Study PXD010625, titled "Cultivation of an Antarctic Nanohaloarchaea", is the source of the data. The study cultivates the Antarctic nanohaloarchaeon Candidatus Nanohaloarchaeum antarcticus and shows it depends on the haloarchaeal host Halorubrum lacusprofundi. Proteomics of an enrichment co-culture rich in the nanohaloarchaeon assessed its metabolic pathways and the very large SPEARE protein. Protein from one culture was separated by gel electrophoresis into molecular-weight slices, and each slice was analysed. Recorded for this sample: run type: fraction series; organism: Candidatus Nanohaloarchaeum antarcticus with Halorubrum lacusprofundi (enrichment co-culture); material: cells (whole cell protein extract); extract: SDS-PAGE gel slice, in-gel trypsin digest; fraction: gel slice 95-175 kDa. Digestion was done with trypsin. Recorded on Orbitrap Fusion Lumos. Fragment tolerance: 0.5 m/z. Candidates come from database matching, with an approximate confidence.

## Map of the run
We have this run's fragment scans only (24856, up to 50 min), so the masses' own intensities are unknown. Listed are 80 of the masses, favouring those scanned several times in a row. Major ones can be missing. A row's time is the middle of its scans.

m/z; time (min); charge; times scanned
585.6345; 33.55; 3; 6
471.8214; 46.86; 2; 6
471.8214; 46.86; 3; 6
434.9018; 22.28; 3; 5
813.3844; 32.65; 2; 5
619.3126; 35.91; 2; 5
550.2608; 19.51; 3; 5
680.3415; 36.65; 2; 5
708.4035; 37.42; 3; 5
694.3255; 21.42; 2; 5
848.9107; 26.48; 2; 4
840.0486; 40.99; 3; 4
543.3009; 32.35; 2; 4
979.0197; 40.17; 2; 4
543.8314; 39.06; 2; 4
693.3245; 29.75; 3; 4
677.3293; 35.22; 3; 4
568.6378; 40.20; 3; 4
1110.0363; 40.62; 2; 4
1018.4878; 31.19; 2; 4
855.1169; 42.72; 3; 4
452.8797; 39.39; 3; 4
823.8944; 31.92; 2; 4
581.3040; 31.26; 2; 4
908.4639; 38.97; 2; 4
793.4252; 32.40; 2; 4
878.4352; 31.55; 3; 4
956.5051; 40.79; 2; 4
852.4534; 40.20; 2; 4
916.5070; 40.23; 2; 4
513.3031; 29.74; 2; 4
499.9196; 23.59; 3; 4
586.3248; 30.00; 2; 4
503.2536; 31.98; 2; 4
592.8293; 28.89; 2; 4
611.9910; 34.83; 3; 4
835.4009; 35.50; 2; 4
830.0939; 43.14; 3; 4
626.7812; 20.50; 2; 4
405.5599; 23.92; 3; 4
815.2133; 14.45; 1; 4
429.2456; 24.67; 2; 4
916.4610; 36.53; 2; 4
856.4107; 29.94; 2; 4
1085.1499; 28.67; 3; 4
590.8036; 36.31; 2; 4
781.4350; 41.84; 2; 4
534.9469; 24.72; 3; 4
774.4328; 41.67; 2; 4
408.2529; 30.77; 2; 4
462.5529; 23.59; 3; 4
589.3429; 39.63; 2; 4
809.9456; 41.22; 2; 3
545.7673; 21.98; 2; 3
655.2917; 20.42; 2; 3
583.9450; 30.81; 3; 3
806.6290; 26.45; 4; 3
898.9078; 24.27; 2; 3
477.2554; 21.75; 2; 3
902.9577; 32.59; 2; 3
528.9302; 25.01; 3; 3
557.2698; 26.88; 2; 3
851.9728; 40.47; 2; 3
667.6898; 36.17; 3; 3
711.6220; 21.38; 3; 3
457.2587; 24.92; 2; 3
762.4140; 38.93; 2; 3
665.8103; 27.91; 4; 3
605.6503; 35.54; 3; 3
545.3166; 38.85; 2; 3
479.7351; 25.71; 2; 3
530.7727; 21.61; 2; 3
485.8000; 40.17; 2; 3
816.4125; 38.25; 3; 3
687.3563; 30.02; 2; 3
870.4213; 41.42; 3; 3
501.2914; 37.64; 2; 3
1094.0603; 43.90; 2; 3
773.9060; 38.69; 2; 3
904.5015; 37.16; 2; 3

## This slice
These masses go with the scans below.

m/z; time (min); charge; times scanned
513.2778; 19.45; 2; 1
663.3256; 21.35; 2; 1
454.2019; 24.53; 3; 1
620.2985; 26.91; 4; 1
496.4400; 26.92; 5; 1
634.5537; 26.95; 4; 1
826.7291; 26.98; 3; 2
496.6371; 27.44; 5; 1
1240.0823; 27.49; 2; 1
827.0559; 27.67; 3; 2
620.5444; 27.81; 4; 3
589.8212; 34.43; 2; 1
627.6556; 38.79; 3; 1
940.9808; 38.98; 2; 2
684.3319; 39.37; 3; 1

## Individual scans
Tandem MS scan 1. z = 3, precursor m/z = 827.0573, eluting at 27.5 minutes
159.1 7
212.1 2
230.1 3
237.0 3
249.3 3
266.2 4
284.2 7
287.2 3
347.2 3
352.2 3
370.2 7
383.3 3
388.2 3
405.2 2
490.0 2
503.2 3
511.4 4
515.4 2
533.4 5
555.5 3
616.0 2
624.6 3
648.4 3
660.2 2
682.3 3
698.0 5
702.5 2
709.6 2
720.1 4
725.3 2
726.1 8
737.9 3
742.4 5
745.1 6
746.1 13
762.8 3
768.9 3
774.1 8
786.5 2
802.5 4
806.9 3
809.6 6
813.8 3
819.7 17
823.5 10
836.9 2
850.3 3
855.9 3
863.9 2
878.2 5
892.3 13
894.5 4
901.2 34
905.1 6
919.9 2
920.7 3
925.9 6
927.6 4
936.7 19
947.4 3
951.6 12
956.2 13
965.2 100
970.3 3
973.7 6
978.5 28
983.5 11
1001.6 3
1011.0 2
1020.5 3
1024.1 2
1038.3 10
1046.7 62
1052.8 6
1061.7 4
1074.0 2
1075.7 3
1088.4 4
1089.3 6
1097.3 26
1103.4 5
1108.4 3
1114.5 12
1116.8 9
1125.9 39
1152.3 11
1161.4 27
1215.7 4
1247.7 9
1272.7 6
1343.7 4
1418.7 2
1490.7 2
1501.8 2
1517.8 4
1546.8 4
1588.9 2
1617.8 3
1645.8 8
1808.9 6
Peak labels:
  159.1 b2
  212.1 b3-H2O
  230.1 b3
  266.2 y2-H2O
  284.2 y2
  287.2 b4
  370.2 b5-H2O
  383.3 y3
  388.2 b5
  511.4 y4
  533.4 b6-H2O
  648.4 y5
  702.5 y12^2+
  746.1 y13^2+
  819.7 y14^2+
  892.3 y15-H2O^2+ or y15-NH3^2+
  901.2 y15^2+
  936.7 y16^2+
  956.2 y17-H2O^2+
  965.2 y17^2+
  978.5 y8
  1046.7 y18^2+
  1097.3 y19^2+
  1116.8 y20-H2O^2+
  1125.9 y20^2+
  1152.3 y21-H2O^2+
  1161.4 y21^2+
  1247.7 y11
  1490.7 y13
  1501.8 b15
Rank 1: SAAGTYGAYFSRPGN[+0.9840]GIC[+57.0215]HQVHK 95%

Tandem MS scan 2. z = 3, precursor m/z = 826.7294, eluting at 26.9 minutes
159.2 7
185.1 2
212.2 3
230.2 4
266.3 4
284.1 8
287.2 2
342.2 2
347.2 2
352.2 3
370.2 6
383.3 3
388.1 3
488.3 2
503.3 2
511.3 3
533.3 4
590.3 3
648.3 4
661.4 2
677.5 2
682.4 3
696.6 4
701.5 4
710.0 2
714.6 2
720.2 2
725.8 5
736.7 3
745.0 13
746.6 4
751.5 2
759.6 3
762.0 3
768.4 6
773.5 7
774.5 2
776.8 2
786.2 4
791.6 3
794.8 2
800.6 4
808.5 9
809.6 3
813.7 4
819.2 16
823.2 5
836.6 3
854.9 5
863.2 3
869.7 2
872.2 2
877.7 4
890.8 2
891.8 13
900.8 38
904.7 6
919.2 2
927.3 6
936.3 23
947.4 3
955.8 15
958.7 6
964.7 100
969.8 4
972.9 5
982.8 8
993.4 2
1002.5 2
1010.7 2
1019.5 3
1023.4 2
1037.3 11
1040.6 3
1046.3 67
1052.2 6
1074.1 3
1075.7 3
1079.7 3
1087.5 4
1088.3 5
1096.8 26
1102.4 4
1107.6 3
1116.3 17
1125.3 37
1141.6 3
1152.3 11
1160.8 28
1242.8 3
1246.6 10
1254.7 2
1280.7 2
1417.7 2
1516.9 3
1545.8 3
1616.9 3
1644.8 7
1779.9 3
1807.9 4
Compared with scan 1, the neutral mass is about 0.98 Da lighter. The peaks in common include that scan's y3, y4, y5, y15^2+, y16^2+, y17^2+, y18^2+ and y19^2+.
Peak labels:
  159.2 b2
  212.2 b3-H2O
  230.2 b3
  266.3 y2-H2O
  284.1 y2
  287.2 b4
  370.2 b5-H2O
  383.3 y3
  388.1 b5
  511.3 y4
  533.3 b6-H2O
  590.3 b7-H2O
  648.3 y5
  661.4 b8-H2O
  808.5 y6
  809.6 y6 13C
  819.2 y14^2+
  891.8 y15-H2O^2+
  900.8 y15^2+
  936.3 y16^2+
  955.8 y17-H2O^2+
  964.7 y17^2+
  1037.3 y18-H2O^2+
  1046.3 y18^2+
  1096.8 y19^2+
  1116.3 y20-H2O^2+
  1125.3 y20^2+
  1160.8 y21^2+
  1246.6 y11
Rank 1: SAAGTYGAYFSRPGNGIC[+57.0215]HQVHK 99%

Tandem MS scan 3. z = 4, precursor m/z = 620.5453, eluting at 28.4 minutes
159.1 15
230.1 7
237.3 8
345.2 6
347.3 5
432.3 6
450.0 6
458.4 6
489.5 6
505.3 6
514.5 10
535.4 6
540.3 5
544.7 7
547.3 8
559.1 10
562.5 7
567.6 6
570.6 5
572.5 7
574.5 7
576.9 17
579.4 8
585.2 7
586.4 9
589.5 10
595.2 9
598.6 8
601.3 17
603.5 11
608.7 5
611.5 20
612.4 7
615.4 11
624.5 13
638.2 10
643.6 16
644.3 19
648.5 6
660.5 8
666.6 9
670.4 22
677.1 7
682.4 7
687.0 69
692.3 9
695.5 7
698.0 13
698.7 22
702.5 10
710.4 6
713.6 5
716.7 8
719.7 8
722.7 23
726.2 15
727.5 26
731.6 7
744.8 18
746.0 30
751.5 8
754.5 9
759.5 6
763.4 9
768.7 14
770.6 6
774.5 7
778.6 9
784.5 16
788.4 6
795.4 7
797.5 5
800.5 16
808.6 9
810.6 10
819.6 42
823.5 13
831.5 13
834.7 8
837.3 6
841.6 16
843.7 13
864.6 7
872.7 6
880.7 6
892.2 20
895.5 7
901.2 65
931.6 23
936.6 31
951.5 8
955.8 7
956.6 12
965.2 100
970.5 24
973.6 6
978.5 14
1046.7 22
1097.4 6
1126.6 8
Same neutral mass as scan 1, at another charge. Recurring here: that scan's y8, y12^2+, y13^2+, y14^2+, y15^2+, y16^2+, y17^2+ and y18^2+.
Peak labels:
  159.1 b2
  230.1 b3
  624.5 y11^2+
  648.5 y5
  702.5 y12^2+
  746.0 y13^2+
  751.5 b15^2+
  778.6 b22^3+
  808.6 y6
  819.6 y14^2+
  901.2 y15^2+
  936.6 y16^2+
  965.2 y17^2+
  978.5 y8
  1046.7 y18^2+
Rank 1: SAAGTYGAYFSRPGN[+0.9840]GIC[+57.0215]HQVHK 98%

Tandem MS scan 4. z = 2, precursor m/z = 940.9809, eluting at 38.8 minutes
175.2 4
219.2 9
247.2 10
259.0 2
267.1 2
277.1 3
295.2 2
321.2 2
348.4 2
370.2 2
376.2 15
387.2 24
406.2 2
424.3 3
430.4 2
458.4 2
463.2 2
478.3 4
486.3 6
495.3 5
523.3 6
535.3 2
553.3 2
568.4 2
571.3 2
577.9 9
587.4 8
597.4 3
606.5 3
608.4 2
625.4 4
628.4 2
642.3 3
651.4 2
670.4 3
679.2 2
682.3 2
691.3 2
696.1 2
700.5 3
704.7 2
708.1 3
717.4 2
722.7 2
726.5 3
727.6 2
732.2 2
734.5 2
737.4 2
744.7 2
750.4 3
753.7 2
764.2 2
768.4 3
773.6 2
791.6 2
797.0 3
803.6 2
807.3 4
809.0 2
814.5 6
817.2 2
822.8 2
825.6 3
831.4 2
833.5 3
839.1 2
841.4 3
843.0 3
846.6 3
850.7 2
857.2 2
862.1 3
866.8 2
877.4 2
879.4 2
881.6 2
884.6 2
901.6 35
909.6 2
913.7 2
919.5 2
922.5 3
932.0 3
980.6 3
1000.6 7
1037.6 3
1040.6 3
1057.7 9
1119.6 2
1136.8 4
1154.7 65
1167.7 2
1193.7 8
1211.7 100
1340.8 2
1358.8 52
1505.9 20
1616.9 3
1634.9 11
Peak labels:
  175.2 y1
  219.2 a2
  247.2 b2
  376.2 b3
  387.2 y3
  486.3 y4
  495.3 a4
  523.3 b4
  577.9 y11^2+
  587.4 y5
  606.5 y12^2+
  642.3 a5
  670.4 b5
  700.5 y6
  814.5 y7
  881.6 b8
  901.6 y8
  932.0 p-H2O^2+
  980.6 b9
  1000.6 y9
  1040.6 y10-NH3
  1057.7 y10
  1154.7 y11
  1193.7 y12-H2O
  1211.7 y12
  1358.8 y13
  1505.9 y14
  1616.9 y15-H2O
  1634.9 y15
Rank 1: FVEFFGPGVSNLTVPDR 99%

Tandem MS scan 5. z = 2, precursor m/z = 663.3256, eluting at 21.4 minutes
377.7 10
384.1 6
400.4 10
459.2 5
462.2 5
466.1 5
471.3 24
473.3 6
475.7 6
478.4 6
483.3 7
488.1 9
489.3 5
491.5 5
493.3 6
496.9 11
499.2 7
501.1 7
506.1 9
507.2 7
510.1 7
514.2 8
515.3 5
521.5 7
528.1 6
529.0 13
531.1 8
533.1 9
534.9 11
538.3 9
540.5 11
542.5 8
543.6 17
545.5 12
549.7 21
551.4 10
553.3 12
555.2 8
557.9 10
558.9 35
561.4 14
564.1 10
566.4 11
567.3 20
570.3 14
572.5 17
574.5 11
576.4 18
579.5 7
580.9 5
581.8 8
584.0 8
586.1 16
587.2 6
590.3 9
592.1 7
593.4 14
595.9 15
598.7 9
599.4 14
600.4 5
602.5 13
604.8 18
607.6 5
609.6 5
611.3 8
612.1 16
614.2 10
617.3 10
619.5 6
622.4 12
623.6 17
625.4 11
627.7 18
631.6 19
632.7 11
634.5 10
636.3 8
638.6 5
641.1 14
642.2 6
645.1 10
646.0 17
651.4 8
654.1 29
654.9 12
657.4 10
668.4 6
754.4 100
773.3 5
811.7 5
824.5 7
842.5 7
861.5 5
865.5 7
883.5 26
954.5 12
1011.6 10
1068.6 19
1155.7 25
Peak labels:
  400.4 y4
  471.3 y5
  534.9 y12^2+
  651.4 b8-H2O
  657.4 y7
  754.4 y8
  865.5 y9-H2O
  883.5 y9
  954.5 y10
  1011.6 y11
  1068.6 y12
  1155.7 y13
Rank 1: VASGGAEPADAPAGR 99%

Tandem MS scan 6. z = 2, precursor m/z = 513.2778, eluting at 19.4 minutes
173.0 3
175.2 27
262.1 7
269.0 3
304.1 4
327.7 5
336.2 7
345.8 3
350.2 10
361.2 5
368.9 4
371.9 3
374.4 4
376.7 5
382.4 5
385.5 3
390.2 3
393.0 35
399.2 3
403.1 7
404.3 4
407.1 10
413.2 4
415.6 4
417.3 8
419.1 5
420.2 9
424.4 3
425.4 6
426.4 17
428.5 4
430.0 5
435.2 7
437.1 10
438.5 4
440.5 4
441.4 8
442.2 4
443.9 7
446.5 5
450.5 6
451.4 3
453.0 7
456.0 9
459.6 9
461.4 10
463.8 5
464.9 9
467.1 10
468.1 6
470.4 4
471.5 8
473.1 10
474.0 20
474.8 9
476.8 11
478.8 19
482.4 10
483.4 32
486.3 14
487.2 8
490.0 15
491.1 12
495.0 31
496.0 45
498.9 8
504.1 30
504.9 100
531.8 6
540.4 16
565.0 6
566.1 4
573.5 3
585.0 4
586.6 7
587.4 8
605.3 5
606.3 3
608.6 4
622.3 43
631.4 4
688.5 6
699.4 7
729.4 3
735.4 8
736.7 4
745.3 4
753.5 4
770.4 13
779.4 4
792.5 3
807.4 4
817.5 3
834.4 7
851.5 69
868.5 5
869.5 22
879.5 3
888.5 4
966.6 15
Peak labels:
  175.2 y1
  426.4 b7^2+ or y7-H2O^2+
  486.3 b4
  504.1 p-H2O^2+
  540.4 y4
  605.3 b5-H2O
  770.4 y6
  834.4 b7-NH3
  851.5 b7
  869.5 y7
Rank 1: RVTEHLDR 60% / none of these 40%

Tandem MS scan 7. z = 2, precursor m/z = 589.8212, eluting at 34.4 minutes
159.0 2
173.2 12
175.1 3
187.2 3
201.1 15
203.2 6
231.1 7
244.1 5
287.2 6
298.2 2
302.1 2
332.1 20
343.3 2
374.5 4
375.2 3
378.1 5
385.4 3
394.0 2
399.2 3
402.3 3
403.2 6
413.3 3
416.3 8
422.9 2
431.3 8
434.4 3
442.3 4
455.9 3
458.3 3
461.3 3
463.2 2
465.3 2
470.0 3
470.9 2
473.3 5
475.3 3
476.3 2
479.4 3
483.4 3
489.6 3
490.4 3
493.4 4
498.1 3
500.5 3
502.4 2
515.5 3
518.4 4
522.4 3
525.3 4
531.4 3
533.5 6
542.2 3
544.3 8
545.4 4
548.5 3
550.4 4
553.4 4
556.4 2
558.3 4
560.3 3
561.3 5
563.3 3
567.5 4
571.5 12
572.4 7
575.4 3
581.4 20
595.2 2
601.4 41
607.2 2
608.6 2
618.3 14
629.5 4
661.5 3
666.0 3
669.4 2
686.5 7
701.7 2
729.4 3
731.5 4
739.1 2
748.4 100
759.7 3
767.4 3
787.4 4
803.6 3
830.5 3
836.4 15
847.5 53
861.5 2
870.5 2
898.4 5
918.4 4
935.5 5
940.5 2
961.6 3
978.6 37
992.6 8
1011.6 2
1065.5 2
Peak labels:
  173.2 a2
  175.1 y1
  201.1 b2
  332.1 b3
  403.2 a4
  416.3 y4
  431.3 b4
  544.3 y5
  545.4 y5 13C
  560.3 b5-H2O
  601.4 y6
  618.3 b6-NH3
  748.4 y7
  830.5 y8-NH3
  847.5 y8
  978.6 y9
Rank 1: SLMVFGQGAIR 99%

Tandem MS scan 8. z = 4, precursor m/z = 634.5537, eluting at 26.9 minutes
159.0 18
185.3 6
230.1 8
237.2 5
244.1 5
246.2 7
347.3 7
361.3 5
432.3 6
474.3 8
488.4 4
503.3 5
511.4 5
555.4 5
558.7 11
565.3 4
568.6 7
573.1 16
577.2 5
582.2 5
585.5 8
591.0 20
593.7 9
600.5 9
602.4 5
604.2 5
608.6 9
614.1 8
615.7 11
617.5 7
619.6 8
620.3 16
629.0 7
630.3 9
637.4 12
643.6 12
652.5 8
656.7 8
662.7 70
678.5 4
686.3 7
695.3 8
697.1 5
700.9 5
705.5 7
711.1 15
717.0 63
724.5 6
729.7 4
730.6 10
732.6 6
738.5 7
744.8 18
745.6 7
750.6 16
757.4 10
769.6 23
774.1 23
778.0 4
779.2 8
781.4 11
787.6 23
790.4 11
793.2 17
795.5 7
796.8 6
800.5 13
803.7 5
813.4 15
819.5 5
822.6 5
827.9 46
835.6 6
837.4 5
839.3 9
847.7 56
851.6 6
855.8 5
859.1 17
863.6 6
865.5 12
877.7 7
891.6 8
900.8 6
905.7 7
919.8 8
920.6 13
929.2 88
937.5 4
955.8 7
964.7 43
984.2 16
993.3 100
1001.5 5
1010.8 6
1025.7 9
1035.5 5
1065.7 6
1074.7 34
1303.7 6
Peak labels:
  159.0 b2
  230.1 b3
  511.4 y4
  630.3 p-H2O^4+
  652.5 y11^2+
  662.7 y17^3+
  705.5 y5
  717.0 y18^3+
  730.6 y12^2+
  750.6 y19^3+ or b15^2+
  769.6 y20^3+
  774.1 y13^2+
  779.2 b16^2+
  793.2 y21^3+
  847.7 y14^2+
  865.5 y6
  929.2 y15^2+
  964.7 y16^2+
  984.2 y17-H2O^2+
  993.3 y17^2+
  1035.5 y8
  1074.7 y18^2+
  1303.7 y11
Rank 1: SAAGTYGAYFSRPGNGIC[+57.0215]H[+57.0215]QVHK 35% / SAAGTYGAYFSRPGNGIC[+57.0215]HQVH[+57.0215]K 35% / none of these 30%
The doubt is over which residue is modified.

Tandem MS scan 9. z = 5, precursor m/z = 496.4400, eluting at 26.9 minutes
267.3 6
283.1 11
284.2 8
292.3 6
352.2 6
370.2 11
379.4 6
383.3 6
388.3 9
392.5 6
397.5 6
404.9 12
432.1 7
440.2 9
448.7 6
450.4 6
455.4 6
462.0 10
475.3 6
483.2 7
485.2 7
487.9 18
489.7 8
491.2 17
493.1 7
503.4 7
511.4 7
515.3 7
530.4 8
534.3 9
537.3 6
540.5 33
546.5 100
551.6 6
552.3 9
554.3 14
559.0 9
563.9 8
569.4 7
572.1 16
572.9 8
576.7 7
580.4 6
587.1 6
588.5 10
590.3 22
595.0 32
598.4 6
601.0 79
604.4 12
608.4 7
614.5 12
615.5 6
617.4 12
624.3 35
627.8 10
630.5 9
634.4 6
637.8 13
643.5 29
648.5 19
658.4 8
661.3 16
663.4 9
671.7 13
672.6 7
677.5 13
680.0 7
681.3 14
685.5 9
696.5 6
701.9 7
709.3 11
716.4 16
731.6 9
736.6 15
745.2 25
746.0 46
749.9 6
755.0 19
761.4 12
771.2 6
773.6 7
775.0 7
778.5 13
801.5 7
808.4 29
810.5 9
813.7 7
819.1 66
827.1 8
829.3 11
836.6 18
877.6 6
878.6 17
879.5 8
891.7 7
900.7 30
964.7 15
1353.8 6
Same neutral mass as scan 2, at another charge and at about the same time. The peaks in common include that scan's b5, y3, y4, y5, y6, y14^2+, y15^2+ and y17^2+.
Peak labels:
  370.2 b5-H2O
  383.3 y3
  388.3 b5
  404.9 y6^2+
  511.4 y4
  546.5 y14^3+
  590.3 b7-H2O
  601.0 y15^3+
  643.5 y17^3+
  648.5 y5
  661.3 b8-H2O
  701.9 y12^2+
  731.6 y19^3+
  736.6 y13-H2O^2+
  745.2 y13^2+
  808.4 y6
  819.1 y14^2+
  900.7 y15^2+
  964.7 y17^2+
Rank 1: SAAGTYGAYFSRPGNGIC[+57.0215]HQVHK 99%

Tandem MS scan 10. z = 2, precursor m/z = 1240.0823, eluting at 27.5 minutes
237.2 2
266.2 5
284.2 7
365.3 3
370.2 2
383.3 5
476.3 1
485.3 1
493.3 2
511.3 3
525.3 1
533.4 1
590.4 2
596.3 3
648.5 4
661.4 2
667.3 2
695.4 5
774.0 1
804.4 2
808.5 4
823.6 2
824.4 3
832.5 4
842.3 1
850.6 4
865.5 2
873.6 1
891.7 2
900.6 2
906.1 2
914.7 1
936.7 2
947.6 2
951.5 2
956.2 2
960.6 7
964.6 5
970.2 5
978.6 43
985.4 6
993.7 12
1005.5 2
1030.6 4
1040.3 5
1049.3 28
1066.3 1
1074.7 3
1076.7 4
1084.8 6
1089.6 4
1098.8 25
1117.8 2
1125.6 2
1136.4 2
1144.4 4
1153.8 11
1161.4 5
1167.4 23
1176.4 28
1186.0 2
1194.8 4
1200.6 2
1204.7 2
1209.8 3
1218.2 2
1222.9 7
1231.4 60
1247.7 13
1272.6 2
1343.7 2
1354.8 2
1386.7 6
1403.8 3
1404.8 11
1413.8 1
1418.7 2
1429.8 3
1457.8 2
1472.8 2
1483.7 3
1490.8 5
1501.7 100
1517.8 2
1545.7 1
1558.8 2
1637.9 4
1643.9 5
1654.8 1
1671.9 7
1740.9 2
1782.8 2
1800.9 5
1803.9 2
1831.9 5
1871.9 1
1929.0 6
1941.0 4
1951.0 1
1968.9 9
Same neutral mass as scan 1, at another charge and at about the same time. Shared peaks include that scan's y3, y4, y5, y8, y11, y13, y16^2+ and y20^2+.
Peak labels:
  266.2 y2-H2O
  284.2 y2
  365.3 y3-H2O
  383.3 y3
  511.3 y4
  590.4 b7-H2O
  648.5 y5
  661.4 b8-H2O
  808.5 y6
  824.4 b9-H2O
  936.7 y16^2+
  960.6 y8-H2O
  978.6 y8
  1049.3 b20^2+
  1098.8 b21^2+
  1125.6 y20^2+
  1167.4 b22^2+
  1204.7 a12
  1231.4 p-H2O^2+
  1247.7 y11
  1403.8 y12
  1472.8 y13-H2O
  1483.7 b15-H2O
  1490.8 y13
  1501.7 b15
  1558.8 b16
  1637.9 y14
  1643.9 a17
  1671.9 b17
  1800.9 y15
  1803.9 a18
  1831.9 b18
  1929.0 y17
  1941.0 a19
  1968.9 b19
Rank 1: SAAGTYGAYFSRPGN[+0.9840]GIC[+57.0215]HQVHK 99%

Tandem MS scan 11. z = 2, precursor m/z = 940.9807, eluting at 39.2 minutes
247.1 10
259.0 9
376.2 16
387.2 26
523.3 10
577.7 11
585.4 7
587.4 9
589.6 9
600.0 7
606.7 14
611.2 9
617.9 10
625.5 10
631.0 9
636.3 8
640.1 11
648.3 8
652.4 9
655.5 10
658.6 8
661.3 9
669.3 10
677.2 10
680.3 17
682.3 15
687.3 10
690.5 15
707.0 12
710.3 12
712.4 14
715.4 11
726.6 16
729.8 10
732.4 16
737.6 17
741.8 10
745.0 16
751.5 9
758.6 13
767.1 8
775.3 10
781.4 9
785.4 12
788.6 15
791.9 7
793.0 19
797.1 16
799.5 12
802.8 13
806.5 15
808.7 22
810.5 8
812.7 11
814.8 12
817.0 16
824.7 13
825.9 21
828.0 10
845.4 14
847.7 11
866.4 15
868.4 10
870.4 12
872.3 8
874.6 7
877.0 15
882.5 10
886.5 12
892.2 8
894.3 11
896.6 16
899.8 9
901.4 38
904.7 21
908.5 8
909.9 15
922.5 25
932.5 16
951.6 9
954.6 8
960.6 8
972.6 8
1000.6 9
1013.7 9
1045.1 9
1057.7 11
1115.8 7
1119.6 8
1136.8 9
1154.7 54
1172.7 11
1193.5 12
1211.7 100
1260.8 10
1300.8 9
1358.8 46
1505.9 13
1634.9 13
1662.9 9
Same precursor as scan 4 and at about the same time. The peaks in common include that scan's y5, y8, y9, y10, y11, y12, y13 and y15.
Peak labels:
  247.1 b2
  376.2 b3
  387.2 y3
  523.3 b4
  587.4 y5
  901.4 y8
  1000.6 y9
  1057.7 y10
  1154.7 y11
  1211.7 y12
  1358.8 y13
  1634.9 y15
Rank 1: FVEFFGPGVSNLTVPDR 99%

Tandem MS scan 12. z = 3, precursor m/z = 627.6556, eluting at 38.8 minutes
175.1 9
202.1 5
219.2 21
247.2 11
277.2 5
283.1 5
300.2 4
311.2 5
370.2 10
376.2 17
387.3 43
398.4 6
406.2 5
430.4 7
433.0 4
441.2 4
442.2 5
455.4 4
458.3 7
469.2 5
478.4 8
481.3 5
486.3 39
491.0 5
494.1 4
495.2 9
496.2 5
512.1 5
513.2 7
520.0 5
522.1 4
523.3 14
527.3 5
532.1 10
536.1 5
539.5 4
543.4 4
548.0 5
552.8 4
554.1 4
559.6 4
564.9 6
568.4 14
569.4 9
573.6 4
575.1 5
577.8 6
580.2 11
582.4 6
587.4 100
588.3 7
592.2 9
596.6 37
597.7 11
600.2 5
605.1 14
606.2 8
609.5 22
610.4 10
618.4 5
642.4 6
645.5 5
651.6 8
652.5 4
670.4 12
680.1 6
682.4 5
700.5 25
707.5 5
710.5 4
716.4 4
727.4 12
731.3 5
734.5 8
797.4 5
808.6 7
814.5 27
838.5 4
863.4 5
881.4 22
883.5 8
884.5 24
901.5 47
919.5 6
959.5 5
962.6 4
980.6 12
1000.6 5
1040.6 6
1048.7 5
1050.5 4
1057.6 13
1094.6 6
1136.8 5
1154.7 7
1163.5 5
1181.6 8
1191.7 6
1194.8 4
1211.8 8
Same neutral mass as scan 11, in a different charge state and at about the same time. Shared peaks include that scan's b4, y3, y5, y8, y9, y10, y11 and y12.
Peak labels:
  175.1 y1
  219.2 a2
  247.2 b2
  370.2 y3-NH3
  376.2 b3
  387.3 y3
  441.2 b8^2+
  486.3 y4
  523.3 b4
  577.8 y11^2+
  587.4 y5
  588.3 y5 13C
  670.4 b5
  680.1 y13^2+
  682.4 y6-H2O
  700.5 y6
  727.4 b6
  814.5 y7
  863.4 b8-H2O
  881.4 b8
  884.5 y8-NH3
  901.5 y8
  980.6 b9
  1000.6 y9
  1057.6 y10
  1154.7 y11
  1181.6 b11
  1211.8 y12
Rank 1: FVEFFGPGVSNLTVPDR 99%

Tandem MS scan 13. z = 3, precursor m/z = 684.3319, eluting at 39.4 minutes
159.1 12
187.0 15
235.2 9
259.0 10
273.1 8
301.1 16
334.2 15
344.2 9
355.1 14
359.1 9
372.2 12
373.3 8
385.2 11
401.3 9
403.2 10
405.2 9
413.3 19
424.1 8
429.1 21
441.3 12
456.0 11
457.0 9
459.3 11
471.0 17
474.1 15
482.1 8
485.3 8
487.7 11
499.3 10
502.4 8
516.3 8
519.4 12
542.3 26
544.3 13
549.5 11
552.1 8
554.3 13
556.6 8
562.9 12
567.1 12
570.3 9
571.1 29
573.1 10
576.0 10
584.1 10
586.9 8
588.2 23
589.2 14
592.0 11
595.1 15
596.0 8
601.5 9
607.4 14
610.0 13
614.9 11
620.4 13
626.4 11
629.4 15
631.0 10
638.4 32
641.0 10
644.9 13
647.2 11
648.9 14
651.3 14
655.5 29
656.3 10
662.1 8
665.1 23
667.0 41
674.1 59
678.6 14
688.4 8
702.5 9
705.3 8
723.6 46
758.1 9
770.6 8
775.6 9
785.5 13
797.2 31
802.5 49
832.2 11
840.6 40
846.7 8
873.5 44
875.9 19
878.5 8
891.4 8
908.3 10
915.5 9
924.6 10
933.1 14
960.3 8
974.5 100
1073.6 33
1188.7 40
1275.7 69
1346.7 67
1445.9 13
Peak labels:
  159.1 a2
  187.0 b2
  273.1 a3
  301.1 b3
  355.1 b4-NH3
  372.2 b4
  413.3 y3
  441.3 b5-H2O
  459.3 b5
  542.3 y4
  595.1 y10^2+
  638.4 y11^2+
  655.5 y5
  656.3 y5 13C
  674.1 y12^2+
  678.6 p-H2O^3+
  705.3 b7
  723.6 y13^2+
  797.2 y14^2+
  802.5 y6
  840.6 y15^2+
  873.5 y7
  875.9 y16^2+
  933.1 y17^2+
  974.5 y8
  1073.6 y9
  1188.7 y10
  1275.7 y11
  1346.7 y12
  1445.9 y13
Rank 1: GENASFVASDVTAFLEHTR 99%

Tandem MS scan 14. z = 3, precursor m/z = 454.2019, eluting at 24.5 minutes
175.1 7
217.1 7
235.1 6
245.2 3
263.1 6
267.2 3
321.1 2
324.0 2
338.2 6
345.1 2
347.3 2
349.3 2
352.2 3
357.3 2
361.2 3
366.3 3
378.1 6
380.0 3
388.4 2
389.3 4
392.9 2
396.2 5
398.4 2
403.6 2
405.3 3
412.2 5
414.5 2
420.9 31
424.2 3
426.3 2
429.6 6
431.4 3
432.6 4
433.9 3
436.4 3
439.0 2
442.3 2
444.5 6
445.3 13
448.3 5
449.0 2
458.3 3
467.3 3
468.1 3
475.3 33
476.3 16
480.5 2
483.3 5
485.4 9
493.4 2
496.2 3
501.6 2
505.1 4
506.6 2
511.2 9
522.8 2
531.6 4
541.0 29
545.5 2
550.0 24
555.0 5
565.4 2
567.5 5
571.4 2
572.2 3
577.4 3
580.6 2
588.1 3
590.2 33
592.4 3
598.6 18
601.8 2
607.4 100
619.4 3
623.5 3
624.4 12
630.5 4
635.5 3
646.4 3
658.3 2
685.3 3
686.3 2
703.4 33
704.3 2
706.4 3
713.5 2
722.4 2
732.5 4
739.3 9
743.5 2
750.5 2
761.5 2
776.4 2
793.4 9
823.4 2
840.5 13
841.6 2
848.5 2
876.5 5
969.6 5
Peak labels:
  175.1 y1
  263.1 b2
  338.2 y2
  352.2 y5^2+
  420.9 y6^2+
  475.3 y3
  485.4 y7^2+
  541.0 y8-H2O^2+
  550.0 y8^2+
  572.2 y4-H2O
  590.2 y4
  598.6 y9-H2O^2+ or y9-NH3^2+
  607.4 y9^2+
  658.3 b5
  703.4 y5
  704.3 y5 13C
  840.5 y6
  841.6 y6 13C
Rank 1: FDEEHLDHYR 99%

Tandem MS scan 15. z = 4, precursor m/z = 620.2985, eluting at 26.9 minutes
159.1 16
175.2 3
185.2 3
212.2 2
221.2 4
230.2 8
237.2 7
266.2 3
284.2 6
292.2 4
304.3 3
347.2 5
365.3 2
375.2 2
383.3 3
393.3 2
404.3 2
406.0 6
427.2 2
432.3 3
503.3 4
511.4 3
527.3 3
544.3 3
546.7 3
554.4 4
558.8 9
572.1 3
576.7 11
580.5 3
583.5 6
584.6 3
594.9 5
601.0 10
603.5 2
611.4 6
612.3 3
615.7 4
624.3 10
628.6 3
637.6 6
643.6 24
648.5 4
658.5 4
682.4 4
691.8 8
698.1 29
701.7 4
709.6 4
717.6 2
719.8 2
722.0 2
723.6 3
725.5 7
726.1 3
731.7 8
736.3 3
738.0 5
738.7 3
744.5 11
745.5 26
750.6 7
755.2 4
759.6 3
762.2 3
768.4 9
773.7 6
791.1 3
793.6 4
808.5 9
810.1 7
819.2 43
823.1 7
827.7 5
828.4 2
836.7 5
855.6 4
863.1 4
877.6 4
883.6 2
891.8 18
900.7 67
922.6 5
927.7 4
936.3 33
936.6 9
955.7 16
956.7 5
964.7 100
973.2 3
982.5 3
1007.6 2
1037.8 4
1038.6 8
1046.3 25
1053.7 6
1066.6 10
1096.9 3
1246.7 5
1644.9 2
The same neutral mass as scan 9, at another charge and at about the same time. The peaks in common include that scan's y5, y6, y13^2+, y14^2+, y15^2+, y15^3+, y17^2+ and y17^3+.
Peak labels:
  159.1 b2
  212.2 b3-H2O
  230.2 b3
  266.2 y2-H2O
  284.2 y2
  365.3 y3-H2O
  383.3 y3
  511.4 y4
  601.0 y15^3+
  624.3 y11^2+
  643.6 y17^3+
  648.5 y5
  691.8 y18-H2O^3+
  698.1 y18^3+
  744.5 y20-H2O^3+
  745.5 y13^2+
  768.4 y21-H2O^3+ or y21-NH3^3+
  808.5 y6
  819.2 y14^2+
  891.8 y15-H2O^2+
  900.7 y15^2+
  936.3 y16^2+
  955.7 y17-H2O^2+
  964.7 y17^2+
  1046.3 y18^2+
  1246.7 y11
Rank 1: SAAGTYGAYFSRPGNGIC[+57.0215]HQVHK 99%

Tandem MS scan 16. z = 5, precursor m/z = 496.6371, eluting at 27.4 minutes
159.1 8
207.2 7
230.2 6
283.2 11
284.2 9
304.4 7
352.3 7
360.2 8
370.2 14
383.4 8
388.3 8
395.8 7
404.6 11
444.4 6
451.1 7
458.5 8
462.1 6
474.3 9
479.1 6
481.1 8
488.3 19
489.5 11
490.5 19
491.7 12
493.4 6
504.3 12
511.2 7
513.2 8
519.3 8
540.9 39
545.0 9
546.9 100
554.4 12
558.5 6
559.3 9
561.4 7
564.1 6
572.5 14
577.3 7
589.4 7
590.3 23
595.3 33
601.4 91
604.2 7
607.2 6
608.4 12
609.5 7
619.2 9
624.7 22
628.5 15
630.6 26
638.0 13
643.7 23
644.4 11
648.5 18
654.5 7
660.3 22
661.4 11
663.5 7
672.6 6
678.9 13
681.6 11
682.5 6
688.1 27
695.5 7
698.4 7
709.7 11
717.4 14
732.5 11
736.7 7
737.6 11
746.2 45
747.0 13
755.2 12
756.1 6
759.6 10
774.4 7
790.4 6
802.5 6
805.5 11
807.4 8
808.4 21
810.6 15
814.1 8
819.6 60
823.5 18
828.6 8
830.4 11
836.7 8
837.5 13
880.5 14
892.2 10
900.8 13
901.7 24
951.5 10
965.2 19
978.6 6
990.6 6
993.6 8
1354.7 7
The same neutral mass as scan 10, at another charge and at about the same time. Shared peaks include scan 10's y3, y4, y5, y6 and y8.
Peak labels:
  159.1 b2
  230.2 b3
  360.2 a5
  370.2 b5-H2O
  383.4 y3
  388.3 b5
  511.2 y4
  540.9 y14-H2O^3+
  546.9 y14^3+
  590.3 b7-H2O
  601.4 y15^3+
  624.7 y11^2+ or y16^3+
  648.5 y5
  746.2 y13^2+
  790.4 y6-H2O
  808.4 y6
  819.6 y14^2+
  836.7 b17^2+
  900.8 y15^2+
  965.2 y17^2+
  978.6 y8
Rank 1: SAAGTYGAYFSRPGN[+0.9840]GIC[+57.0215]HQVHK 90%

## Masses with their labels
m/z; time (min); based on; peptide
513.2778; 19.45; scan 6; RVTEHLDR (uncertain)
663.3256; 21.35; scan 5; VASGGAEPADAPAGR
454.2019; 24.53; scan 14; FDEEHLDHYR
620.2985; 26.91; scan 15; SAAGTYGAYFSRPGNGIC[+57.0215]HQVHK
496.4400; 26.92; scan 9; SAAGTYGAYFSRPGNGIC[+57.0215]HQVHK
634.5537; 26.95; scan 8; SAAGTYGAYFSRPGNGIC[+57.0215]H[+57.0215]QVHK (only a guess)
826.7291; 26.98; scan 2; SAAGTYGAYFSRPGNGIC[+57.0215]HQVHK
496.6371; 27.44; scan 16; SAAGTYGAYFSRPGN[+0.9840]GIC[+57.0215]HQVHK
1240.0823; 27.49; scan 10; SAAGTYGAYFSRPGN[+0.9840]GIC[+57.0215]HQVHK
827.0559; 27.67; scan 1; SAAGTYGAYFSRPGN[+0.9840]GIC[+57.0215]HQVHK
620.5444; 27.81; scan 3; SAAGTYGAYFSRPGN[+0.9840]GIC[+57.0215]HQVHK
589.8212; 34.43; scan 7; SLMVFGQGAIR
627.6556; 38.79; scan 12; FVEFFGPGVSNLTVPDR
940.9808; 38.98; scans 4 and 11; FVEFFGPGVSNLTVPDR
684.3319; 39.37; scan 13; GENASFVASDVTAFLEHTR